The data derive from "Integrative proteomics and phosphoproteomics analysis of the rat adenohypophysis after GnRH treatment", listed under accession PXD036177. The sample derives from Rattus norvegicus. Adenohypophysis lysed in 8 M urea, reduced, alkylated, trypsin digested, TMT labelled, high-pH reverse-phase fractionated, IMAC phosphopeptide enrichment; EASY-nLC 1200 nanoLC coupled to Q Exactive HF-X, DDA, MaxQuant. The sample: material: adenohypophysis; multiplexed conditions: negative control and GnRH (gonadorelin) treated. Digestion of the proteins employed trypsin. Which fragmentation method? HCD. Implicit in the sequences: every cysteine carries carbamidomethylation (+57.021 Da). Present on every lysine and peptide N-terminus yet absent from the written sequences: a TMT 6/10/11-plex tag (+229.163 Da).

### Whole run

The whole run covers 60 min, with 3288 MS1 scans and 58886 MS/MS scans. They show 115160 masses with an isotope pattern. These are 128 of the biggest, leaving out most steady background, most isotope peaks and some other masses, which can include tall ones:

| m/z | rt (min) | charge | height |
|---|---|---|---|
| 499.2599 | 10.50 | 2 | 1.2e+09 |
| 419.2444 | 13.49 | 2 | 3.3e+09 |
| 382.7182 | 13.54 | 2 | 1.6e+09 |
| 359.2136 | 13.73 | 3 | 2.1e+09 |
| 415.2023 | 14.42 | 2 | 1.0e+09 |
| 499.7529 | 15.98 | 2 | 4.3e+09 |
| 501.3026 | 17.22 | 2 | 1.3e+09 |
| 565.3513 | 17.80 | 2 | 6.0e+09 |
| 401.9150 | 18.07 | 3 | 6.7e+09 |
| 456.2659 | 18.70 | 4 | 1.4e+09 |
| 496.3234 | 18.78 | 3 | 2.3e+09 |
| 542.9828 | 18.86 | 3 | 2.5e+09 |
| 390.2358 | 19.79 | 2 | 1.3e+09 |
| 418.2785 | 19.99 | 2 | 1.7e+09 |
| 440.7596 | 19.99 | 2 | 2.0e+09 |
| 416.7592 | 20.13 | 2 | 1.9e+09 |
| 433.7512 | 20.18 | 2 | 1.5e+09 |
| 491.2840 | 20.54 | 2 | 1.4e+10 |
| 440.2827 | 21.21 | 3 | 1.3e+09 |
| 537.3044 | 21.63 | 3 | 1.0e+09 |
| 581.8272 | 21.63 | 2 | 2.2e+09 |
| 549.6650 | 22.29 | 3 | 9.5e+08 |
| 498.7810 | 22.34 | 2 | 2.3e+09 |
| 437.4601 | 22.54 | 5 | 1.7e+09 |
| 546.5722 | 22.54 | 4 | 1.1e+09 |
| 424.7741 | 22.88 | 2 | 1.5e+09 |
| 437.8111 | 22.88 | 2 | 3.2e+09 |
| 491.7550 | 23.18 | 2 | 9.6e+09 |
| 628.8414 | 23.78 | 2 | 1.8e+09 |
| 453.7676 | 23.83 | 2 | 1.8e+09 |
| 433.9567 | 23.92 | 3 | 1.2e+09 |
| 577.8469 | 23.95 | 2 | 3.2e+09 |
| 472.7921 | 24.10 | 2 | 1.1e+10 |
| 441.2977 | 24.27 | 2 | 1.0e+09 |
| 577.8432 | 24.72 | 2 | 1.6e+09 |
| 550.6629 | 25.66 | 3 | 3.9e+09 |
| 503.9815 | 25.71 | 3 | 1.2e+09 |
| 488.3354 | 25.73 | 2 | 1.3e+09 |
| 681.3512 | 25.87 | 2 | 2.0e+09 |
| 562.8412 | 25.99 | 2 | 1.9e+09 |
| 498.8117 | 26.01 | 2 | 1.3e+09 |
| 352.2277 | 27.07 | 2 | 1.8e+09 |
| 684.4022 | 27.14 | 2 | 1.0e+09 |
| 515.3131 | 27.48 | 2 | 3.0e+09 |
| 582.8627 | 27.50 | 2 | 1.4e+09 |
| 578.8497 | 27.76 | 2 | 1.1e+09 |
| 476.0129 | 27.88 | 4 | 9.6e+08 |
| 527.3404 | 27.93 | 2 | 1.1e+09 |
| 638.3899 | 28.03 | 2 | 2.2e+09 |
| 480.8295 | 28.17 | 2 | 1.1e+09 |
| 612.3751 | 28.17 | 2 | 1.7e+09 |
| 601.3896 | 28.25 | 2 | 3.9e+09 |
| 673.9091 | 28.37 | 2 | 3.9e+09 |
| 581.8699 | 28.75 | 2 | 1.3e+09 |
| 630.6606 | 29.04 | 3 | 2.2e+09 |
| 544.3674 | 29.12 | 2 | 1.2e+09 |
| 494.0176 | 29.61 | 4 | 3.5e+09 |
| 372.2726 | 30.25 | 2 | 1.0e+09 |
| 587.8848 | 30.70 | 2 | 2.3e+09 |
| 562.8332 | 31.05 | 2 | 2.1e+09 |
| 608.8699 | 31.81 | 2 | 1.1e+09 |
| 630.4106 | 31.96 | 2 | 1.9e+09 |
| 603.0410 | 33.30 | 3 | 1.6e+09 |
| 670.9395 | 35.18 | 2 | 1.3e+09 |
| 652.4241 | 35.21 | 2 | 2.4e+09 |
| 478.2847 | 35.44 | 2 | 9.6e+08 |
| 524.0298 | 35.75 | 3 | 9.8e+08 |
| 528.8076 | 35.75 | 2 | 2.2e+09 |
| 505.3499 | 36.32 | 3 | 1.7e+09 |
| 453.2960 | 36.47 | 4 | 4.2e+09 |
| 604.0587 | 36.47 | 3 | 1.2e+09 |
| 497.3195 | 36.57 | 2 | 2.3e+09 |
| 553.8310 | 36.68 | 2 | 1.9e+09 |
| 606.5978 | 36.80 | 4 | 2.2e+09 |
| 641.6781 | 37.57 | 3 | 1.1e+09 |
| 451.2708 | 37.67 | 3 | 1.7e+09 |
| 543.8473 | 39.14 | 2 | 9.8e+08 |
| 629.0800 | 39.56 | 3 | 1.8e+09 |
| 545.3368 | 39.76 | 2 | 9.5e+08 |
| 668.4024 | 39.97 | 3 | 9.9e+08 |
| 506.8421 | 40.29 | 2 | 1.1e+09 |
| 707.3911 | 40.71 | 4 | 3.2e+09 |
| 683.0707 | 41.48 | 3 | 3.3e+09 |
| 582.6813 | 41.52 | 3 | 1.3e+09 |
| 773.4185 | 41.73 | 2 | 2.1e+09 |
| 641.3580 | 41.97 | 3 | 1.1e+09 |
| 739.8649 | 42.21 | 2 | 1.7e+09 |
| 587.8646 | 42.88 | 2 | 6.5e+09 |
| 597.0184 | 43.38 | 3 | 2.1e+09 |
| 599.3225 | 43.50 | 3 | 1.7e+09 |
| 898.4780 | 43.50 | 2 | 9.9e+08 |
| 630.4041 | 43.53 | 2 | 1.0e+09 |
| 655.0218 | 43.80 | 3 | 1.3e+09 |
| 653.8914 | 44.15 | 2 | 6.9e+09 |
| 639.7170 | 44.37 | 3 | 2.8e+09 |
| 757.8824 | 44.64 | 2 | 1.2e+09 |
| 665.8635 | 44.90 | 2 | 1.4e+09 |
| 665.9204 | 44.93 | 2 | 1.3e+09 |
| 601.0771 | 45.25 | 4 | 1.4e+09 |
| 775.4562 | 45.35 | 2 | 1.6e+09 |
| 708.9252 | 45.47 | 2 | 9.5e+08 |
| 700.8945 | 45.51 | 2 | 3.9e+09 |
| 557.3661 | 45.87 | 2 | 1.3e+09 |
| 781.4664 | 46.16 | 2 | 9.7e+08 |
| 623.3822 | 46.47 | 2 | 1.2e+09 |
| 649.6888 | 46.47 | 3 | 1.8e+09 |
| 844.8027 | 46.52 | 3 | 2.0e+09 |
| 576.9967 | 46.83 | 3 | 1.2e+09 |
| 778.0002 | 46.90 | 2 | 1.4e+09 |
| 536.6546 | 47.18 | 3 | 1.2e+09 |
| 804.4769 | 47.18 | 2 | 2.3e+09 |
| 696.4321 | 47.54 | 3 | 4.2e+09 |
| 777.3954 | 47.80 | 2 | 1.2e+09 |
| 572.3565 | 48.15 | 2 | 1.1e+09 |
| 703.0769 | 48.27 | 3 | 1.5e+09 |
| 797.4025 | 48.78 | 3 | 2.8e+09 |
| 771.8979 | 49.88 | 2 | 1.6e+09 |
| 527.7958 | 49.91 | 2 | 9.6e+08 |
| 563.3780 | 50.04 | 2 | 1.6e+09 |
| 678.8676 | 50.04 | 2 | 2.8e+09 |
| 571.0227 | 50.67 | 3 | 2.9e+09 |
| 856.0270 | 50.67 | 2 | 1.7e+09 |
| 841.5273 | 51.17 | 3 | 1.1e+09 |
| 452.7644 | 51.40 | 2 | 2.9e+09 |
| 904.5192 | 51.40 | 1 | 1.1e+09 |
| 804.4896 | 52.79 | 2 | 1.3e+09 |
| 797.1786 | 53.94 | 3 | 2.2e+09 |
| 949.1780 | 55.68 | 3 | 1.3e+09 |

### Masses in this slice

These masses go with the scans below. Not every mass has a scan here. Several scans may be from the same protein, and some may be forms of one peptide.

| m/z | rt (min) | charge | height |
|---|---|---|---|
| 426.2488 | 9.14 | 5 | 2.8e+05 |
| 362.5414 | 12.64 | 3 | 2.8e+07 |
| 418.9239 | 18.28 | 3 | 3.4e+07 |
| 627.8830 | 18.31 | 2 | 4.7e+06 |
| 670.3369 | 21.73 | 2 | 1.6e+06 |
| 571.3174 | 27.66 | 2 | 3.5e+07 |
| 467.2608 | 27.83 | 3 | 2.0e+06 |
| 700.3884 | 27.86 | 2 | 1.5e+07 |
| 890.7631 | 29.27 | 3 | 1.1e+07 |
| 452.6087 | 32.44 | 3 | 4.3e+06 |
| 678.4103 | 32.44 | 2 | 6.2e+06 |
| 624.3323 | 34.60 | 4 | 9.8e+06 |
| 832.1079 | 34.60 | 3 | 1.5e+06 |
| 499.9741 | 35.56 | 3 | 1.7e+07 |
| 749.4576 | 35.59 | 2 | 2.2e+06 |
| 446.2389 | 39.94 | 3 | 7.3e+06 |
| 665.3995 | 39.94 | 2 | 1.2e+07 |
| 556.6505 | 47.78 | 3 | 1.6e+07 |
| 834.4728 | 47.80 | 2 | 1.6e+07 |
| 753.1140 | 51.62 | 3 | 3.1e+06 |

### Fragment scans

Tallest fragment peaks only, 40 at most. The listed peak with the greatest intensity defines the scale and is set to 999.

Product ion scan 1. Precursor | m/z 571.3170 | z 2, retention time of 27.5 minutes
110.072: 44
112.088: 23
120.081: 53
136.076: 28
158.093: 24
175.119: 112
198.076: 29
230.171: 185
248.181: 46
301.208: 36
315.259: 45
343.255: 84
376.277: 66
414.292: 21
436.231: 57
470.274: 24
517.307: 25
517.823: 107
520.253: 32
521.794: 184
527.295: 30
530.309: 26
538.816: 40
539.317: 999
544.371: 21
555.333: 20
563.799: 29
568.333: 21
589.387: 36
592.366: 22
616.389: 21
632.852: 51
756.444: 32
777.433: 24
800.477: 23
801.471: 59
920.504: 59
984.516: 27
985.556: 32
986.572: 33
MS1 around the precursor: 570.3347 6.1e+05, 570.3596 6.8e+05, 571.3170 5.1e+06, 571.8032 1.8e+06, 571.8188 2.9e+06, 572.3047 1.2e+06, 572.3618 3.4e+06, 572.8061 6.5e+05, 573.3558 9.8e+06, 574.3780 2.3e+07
Interpreted peaks:
175.12 y1
301.21 b1
414.29 b2
616.39 b4
158.09 y1-NH3
756.44 b6-CH4SO
539.32 parent-CH4SO^2
112.09 R-NH3 immonium
120.08 F immonium
230.17 tag ion
Interpretation: ALTTM(+15.99)GFR (confidence 0.90)

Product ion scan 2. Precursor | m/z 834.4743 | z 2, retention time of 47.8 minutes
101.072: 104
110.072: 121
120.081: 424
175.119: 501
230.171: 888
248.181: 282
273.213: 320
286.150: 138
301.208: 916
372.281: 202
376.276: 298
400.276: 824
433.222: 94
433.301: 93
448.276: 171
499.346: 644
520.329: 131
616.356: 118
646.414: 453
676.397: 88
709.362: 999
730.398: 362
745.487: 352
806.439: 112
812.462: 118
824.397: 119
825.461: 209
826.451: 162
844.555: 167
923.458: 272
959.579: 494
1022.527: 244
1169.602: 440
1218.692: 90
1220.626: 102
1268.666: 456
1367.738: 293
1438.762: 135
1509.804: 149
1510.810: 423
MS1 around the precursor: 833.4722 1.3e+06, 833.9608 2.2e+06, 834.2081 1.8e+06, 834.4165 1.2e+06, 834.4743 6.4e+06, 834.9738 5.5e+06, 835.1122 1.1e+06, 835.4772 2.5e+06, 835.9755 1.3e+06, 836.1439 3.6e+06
Interpreted peaks:
175.12 y1
709.36 y6
824.40 y7
923.46 y8
1022.53 y9
1169.60 y10
1268.67 y11
1367.74 y12
301.21 b1
400.28 b2
499.35 b3
646.41 b4
745.49 b5
844.56 b6
959.58 b7
1218.69 b10
286.15 y2-NH3
433.22 y3-NH3
273.21 a1
372.28 a2
825.46 parent-H2O^2
101.07 Q immonium
120.08 F immonium
230.17 tag ion
Interpretation: AVVFVVDSATFQR (confidence 0.99)

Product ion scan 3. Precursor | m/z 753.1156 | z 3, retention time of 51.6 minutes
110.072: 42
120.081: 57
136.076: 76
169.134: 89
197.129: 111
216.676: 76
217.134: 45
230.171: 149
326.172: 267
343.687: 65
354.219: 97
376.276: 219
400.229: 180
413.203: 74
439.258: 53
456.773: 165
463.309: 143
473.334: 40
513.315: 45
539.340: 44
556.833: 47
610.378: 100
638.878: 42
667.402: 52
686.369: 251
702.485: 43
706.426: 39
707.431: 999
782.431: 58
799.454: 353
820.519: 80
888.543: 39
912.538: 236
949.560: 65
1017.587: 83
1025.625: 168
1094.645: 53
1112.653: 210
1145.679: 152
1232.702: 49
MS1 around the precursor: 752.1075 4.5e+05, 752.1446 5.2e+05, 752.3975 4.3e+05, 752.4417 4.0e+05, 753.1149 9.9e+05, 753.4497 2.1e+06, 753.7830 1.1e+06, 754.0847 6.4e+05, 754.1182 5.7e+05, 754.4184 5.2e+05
Interpreted peaks:
376.28 y1
463.31 y2
610.38 y3
707.43 y4
354.22 y4^2
820.52 y5
949.56 y6
1145.68 y8
1232.70 y9
686.37 b5
799.45 b6
912.54 b7
1025.63 b8
1112.65 b9
782.43 b6-NH3
1094.65 b9-H2O
169.13 int(PV-CO)
197.13 int(PV)
326.17 int(PVE)
413.20 int(SPVE)
439.26 int(PVEI)
120.08 F immonium
230.17 tag ion
Interpretation: SPNSAILLSPVEIPFSK (confidence 0.99)

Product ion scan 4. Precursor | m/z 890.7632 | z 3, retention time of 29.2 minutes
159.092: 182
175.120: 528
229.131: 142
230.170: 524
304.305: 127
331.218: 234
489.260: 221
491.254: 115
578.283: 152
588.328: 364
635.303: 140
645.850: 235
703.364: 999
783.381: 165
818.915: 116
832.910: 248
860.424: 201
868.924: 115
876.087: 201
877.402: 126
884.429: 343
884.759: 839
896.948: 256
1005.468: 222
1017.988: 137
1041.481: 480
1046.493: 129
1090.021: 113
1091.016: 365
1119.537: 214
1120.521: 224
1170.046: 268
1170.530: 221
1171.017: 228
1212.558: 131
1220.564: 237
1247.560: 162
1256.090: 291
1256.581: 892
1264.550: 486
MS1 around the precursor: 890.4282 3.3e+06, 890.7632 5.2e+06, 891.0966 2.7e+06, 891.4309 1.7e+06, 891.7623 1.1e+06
Interpreted peaks:
175.12 y1
489.26 y4
588.33 y5
877.40 y7
1005.47 y8
1264.55 y10
868.92 y12^2
1017.99 y15^2
1046.49 y16^2
1090.02 y17^2
1170.05 y18^2
331.22 b1
491.25 b2
578.28 b3
635.30 b4
645.85 b8^2
703.36 b9^2
783.38 b10^2
832.91 b11^2
896.95 b12^2
1041.48 b14^2
1091.02 b15^2
1119.54 b16^2
1212.56 b17^2
229.13 y2-NH3
860.42 y12-NH3^2
884.43 parent-H2O^3
884.76 parent-NH3^3
159.09 W immonium
230.17 tag ion
Interpretation: TCSGPSNKDCVQCEVGWAR picked at isotope +1 (confidence 0.99)

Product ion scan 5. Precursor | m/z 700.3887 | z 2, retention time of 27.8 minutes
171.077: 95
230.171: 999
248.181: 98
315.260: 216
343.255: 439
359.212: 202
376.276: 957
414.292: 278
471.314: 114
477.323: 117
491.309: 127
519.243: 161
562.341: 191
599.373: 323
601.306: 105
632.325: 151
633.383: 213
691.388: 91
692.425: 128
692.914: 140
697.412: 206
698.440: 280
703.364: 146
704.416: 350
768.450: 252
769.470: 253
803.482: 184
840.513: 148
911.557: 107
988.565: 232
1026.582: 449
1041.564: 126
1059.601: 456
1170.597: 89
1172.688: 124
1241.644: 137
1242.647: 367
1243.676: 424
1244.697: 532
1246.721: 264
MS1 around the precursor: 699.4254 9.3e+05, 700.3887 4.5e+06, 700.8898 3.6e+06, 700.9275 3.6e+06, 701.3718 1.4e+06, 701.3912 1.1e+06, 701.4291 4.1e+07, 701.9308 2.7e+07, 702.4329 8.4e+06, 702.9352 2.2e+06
Interpreted peaks:
376.28 y1
477.32 y2
697.41 y4
768.45 y5
1041.56 y7
359.21 b1
519.24 b2
632.33 b3
703.36 b4
691.39 parent-H2O^2
230.17 tag ion
Interpretation: ECIAGYTK (confidence 0.99)

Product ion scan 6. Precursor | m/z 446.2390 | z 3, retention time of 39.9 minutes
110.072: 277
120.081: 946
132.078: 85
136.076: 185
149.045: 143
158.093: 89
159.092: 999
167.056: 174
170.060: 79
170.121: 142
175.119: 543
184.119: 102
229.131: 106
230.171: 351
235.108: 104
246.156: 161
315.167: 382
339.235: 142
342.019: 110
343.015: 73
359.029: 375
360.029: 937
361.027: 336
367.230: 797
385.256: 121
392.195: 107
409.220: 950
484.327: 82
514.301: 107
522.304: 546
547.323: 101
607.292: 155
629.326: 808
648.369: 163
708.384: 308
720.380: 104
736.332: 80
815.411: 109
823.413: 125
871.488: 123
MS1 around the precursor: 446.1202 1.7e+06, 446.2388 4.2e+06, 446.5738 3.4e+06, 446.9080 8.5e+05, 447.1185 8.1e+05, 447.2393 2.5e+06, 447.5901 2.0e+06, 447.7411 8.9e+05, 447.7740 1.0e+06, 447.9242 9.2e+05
Interpreted peaks:
175.12 y1
246.16 y2
409.22 y3
522.30 y4
708.38 y5
823.41 y6
367.23 b1
184.12 b1^2
514.30 b2
629.33 b3
315.17 b3^2
815.41 b4
158.09 y1-NH3
229.13 y2-NH3
392.20 y3-NH3
339.24 a1
235.11 int(YA)
110.07 H immonium
120.08 F immonium
136.08 Y immonium
159.09 W immonium
230.17 tag ion
Interpretation: HFDWLYAR (confidence 0.99)

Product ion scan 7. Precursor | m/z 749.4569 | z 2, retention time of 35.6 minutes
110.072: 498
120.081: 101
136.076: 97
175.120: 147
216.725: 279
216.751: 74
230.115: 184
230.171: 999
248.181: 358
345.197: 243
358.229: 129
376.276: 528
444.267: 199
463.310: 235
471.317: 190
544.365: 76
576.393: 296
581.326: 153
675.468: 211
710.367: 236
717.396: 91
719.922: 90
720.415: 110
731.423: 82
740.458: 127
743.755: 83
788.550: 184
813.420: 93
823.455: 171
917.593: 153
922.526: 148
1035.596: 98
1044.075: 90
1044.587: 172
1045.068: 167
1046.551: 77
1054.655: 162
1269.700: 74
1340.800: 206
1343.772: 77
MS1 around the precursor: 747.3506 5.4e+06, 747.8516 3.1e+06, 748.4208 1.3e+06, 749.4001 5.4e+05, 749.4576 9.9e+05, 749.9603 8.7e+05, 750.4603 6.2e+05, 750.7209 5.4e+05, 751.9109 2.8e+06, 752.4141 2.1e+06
Interpreted peaks:
376.28 y1
463.31 y2
576.39 y3
675.47 y4
788.55 y5
917.59 y6
1054.66 y7
345.20 b1
444.27 b2
581.33 b3
710.37 b4
823.46 b5
922.53 b6
1035.60 b7
740.46 parent-H2O^2
110.07 H immonium
230.17 tag ion
Interpretation: DVHELVLSK (confidence 0.99)

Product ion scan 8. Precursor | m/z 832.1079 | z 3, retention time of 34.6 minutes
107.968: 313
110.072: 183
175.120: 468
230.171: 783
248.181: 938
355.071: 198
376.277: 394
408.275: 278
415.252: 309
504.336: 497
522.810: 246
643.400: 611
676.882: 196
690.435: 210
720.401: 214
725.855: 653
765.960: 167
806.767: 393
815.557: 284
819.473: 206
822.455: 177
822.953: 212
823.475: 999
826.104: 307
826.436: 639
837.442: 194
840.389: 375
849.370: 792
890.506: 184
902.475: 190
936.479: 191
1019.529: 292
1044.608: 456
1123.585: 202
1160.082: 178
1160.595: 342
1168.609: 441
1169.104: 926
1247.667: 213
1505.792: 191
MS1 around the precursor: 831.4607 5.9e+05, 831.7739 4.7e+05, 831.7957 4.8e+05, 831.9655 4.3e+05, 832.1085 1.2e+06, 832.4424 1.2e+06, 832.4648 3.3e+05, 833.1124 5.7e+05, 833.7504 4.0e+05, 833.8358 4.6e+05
Interpreted peaks:
175.12 y1
849.37 y6
725.86 y9^2
840.39 y11^2
408.28 b3^2
1044.61 b5
522.81 b5^2
765.96 b7^2
823.48 b8^2
1160.60 b13^2
826.10 parent-H2O^3
826.44 parent-NH3^3
230.17 tag ion
Interpretation: IKDNDKEDGCFYFR (confidence 0.90)

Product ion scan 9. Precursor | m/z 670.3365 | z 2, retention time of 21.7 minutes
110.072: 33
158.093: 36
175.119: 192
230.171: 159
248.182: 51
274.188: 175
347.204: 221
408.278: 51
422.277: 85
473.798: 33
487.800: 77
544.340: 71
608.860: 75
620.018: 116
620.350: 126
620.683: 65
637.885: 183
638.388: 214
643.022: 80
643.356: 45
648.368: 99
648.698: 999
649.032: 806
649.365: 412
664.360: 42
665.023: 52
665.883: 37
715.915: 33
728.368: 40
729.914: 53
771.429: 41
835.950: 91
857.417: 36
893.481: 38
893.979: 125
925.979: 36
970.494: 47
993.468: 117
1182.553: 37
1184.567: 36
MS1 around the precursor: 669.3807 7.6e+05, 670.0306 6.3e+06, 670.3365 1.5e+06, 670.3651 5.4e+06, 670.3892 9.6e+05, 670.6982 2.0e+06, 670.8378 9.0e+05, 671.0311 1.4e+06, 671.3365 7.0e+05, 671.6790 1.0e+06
Interpreted peaks:
175.12 y1
347.20 y3
993.47 b7
158.09 y1-NH3
230.17 tag ion
Interpretation: FNQGMAN(+0.98)TAR (confidence 0.30)

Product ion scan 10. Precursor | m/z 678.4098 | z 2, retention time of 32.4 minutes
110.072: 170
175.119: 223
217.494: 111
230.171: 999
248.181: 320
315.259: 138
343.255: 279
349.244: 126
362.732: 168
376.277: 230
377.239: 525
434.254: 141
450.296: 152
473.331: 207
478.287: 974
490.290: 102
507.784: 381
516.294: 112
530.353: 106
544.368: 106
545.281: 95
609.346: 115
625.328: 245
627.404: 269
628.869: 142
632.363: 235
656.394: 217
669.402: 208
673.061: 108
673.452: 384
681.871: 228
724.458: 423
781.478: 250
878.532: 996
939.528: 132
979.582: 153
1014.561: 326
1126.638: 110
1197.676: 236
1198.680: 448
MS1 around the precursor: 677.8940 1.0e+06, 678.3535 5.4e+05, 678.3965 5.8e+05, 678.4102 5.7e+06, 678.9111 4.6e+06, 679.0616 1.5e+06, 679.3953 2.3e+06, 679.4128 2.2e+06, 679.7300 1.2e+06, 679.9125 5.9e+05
Interpreted peaks:
376.28 y1
473.33 y2
530.35 y3
627.40 y4
724.46 y5
362.73 y5^2
781.48 y6
878.53 y7
979.58 y8
490.29 y8^2
377.24 b1
478.29 b2
632.36 b4
349.24 a1
450.30 a2
669.40 parent-H2O^2
230.17 tag ion
Interpretation: FTPGPPGPK (confidence 0.99)

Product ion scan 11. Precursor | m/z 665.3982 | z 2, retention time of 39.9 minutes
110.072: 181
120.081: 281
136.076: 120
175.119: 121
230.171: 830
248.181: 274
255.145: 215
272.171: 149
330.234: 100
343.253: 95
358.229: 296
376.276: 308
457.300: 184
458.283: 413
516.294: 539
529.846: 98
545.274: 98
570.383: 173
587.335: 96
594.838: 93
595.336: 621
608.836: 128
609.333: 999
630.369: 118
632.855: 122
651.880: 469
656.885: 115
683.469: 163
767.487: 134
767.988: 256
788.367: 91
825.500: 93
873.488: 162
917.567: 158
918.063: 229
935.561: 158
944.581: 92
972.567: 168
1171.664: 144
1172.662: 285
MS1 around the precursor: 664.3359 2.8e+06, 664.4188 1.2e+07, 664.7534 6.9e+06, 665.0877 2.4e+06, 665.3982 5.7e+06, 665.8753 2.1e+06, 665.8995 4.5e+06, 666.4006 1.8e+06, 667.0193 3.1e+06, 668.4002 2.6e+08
Interpreted peaks:
175.12 y1
272.17 y2
873.49 y7
972.57 y8
358.23 b1
457.30 b2
570.38 b3
683.47 b4
944.58 b6
255.15 y2-NH3
330.23 a1
656.89 parent-NH3^2
120.08 F immonium
230.17 tag ion
Interpretation: QVLLFNNPR (confidence 0.99)

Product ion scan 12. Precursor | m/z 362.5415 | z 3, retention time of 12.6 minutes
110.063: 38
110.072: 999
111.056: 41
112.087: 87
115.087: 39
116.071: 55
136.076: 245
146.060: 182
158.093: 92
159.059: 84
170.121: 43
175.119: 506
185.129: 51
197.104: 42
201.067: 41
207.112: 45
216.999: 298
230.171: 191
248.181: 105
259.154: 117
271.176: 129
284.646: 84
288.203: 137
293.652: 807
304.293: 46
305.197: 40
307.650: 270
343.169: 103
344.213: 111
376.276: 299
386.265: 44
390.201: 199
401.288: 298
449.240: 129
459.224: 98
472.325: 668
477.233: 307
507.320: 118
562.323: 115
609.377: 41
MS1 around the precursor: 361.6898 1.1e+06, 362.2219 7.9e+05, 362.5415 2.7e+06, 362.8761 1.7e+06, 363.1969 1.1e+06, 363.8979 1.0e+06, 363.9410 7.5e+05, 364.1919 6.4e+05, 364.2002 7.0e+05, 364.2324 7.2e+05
Interpreted peaks:
175.12 y1
288.20 y2
401.29 y3
472.33 y4
305.20 y5^2
390.20 b1
477.23 b2
307.65 b3^2
343.17 b4^2
158.09 y1-NH3
271.18 y2-NH3
459.22 b2-H2O
449.24 a2
185.13 int(AL)
110.07 H immonium
112.09 R-NH3 immonium
230.17 tag ion
Interpretation: CSHALIR (confidence 0.99)

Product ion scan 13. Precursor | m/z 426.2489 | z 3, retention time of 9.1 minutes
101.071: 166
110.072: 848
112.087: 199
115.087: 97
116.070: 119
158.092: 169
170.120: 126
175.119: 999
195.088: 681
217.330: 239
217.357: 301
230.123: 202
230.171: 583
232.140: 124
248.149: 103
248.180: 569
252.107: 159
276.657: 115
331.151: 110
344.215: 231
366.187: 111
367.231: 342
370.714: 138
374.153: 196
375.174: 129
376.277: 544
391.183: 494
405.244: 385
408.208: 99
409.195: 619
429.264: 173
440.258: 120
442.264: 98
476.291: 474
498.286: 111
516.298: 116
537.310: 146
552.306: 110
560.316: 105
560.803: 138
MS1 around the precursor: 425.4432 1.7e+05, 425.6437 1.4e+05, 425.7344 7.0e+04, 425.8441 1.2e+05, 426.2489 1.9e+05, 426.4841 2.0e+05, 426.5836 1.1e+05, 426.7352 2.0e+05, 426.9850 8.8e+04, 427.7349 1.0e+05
Interpreted peaks:
175.12 y1
440.26 y4
537.31 y5
370.71 b4^2
516.30 b7^2
158.09 y1-NH3
498.29 b2-NH3
101.07 Q immonium
112.09 R-NH3 immonium
230.17 tag ion
Interpretation: ERPQPPPAR (confidence 0.55)

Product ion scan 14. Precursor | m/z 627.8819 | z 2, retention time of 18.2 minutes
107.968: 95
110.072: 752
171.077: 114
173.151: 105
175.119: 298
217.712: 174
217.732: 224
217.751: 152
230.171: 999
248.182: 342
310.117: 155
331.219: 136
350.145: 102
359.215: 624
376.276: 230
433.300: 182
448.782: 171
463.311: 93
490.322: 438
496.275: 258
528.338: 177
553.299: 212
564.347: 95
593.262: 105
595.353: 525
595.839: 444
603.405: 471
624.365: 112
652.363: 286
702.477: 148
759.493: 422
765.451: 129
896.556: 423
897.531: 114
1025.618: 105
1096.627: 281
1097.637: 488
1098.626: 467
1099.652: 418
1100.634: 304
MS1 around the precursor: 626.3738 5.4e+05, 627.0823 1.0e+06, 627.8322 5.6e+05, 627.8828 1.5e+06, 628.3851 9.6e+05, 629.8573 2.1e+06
Interpreted peaks:
376.28 y1
433.30 y2
490.32 y3
603.41 y4
702.48 y5
759.49 y6
896.56 y7
448.78 y7^2
359.22 b1
496.28 b2
553.30 b3
652.36 b4
765.45 b5
331.22 a1
110.07 H immonium
230.17 tag ion
Interpretation: EHGVLGGK (confidence 0.99)

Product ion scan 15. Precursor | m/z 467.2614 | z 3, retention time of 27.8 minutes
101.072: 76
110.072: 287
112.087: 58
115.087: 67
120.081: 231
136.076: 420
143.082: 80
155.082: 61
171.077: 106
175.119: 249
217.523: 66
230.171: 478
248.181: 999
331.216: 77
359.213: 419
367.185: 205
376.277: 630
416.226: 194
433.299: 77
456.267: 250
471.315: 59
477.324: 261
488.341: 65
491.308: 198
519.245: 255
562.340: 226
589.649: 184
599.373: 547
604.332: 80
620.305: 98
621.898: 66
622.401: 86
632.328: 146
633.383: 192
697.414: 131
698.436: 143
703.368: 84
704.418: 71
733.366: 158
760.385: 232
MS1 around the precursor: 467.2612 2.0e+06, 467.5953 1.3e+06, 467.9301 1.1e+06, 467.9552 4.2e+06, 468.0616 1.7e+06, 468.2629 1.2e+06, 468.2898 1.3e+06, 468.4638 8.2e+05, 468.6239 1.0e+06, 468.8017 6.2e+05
Same neutral mass as scan 5, at another charge and at about the same time. The peaks in common include scan 5's b1, b2, b3, b4, y1, y2 and y4.
Interpreted peaks:
376.28 y1
477.32 y2
697.41 y4
359.21 b1
519.25 b2
632.33 b3
703.37 b4
760.39 b5
331.22 a1
604.33 a3
136.08 Y immonium
230.17 tag ion
Interpretation: ECIAGYTK (confidence 0.99)
Probably mixed in: VIQQAAGEK/3 at m/z 467.95, with y3 562.34, y4 633.38, b4 698.44, y5 704.42

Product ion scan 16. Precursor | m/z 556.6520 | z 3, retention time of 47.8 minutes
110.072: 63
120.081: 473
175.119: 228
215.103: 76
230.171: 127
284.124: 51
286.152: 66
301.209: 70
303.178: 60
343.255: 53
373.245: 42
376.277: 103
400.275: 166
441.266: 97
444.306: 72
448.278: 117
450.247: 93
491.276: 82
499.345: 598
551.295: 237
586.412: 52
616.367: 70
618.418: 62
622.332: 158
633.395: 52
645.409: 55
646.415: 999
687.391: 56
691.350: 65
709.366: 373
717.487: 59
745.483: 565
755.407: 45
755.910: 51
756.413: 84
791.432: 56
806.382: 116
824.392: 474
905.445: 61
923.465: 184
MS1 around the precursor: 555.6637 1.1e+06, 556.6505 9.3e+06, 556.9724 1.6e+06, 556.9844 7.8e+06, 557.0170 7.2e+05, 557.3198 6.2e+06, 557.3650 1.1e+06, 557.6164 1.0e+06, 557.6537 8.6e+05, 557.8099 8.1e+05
Same neutral mass as scan 2, at another charge and at about the same time. The peaks in common include scan 2's b2, b3, b4, b5, y1, y6, y7 and y8.
Interpreted peaks:
175.12 y1
303.18 y2
450.25 y3
551.30 y4
622.33 y5
709.37 y6
824.39 y7
923.47 y8
301.21 b1
400.28 b2
499.35 b3
646.42 b4
745.48 b5
286.15 y2-NH3
691.35 y6-H2O
806.38 y7-H2O
905.45 y8-H2O
618.42 a4
717.49 a5
215.10 int(VD)
120.08 F immonium
230.17 tag ion
Interpretation: AVVFVVDSATFQR (confidence 0.99)

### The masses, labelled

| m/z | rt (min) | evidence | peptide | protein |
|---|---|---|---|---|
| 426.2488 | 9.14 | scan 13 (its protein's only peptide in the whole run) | ERPQPPPAR (uncertain) | Mast2, if the peptide is right (rests on one peptide) |
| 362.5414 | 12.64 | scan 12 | CSHALIR | Ddah2 |
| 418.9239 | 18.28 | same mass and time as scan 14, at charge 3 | EHGVLGGK | Ddah2 |
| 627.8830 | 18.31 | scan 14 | EHGVLGGK | Ddah2 |
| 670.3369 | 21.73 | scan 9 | FNQGMAN(+0.98)TAR (only a guess) | Creld2, if the peptide is right |
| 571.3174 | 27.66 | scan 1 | ALTTM(+15.99)GFR | Sri |
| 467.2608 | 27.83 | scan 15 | ECIAGYTK | Creld2 |
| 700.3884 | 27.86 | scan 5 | ECIAGYTK | Creld2 |
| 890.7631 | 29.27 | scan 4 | TCSGPSNKDCVQCEVGWAR picked at isotope +1 | Creld2 |
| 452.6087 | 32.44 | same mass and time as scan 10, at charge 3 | FTPGPPGPK | Smchd1 |
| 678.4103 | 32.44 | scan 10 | FTPGPPGPK | Smchd1 |
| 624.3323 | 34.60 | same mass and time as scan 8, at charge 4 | IKDNDKEDGCFYFR | Smchd1 |
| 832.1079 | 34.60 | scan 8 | IKDNDKEDGCFYFR | Smchd1 |
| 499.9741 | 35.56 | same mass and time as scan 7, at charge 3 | DVHELVLSK | Smchd1 |
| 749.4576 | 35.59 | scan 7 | DVHELVLSK | Smchd1 |
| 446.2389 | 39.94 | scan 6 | HFDWLYAR | Snx18 |
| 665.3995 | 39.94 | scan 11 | QVLLFNNPR | Inpp5f |
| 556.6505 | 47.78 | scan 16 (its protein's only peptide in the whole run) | AVVFVVDSATFQR | Signal recognition particle receptor subunit beta (Q7TP24) (rests on one peptide) |
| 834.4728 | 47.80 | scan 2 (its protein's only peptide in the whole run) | AVVFVVDSATFQR | Signal recognition particle receptor subunit beta (Q7TP24) (rests on one peptide) |
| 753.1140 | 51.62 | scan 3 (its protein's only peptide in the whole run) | SPNSAILLSPVEIPFSK | Sybu (rests on one peptide) |

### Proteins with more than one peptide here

- Scans 4, 5 and 15: 2 peptides of Protein disulfide isomerase Creld2 (Creld2, Q4G063). These scans cover residues 202-220 and 273-280 of its 349 residues. Scan 9 may belong here too.
- Scans 7, 8 and 10: 3 peptides of Structural maintenance of chromosomes flexible hinge domain containing 1 (Smchd1, A0A8I6GAU4). These scans cover residues 347-355, 1310-1318 and 1522-1535 of its 2092 residues.
- Scans 12 and 14: 2 peptides of Putative hydrolase DDAH2 (Ddah2, Q6MG60). These scans cover residues 11-17 and 44-51 of its 285 residues.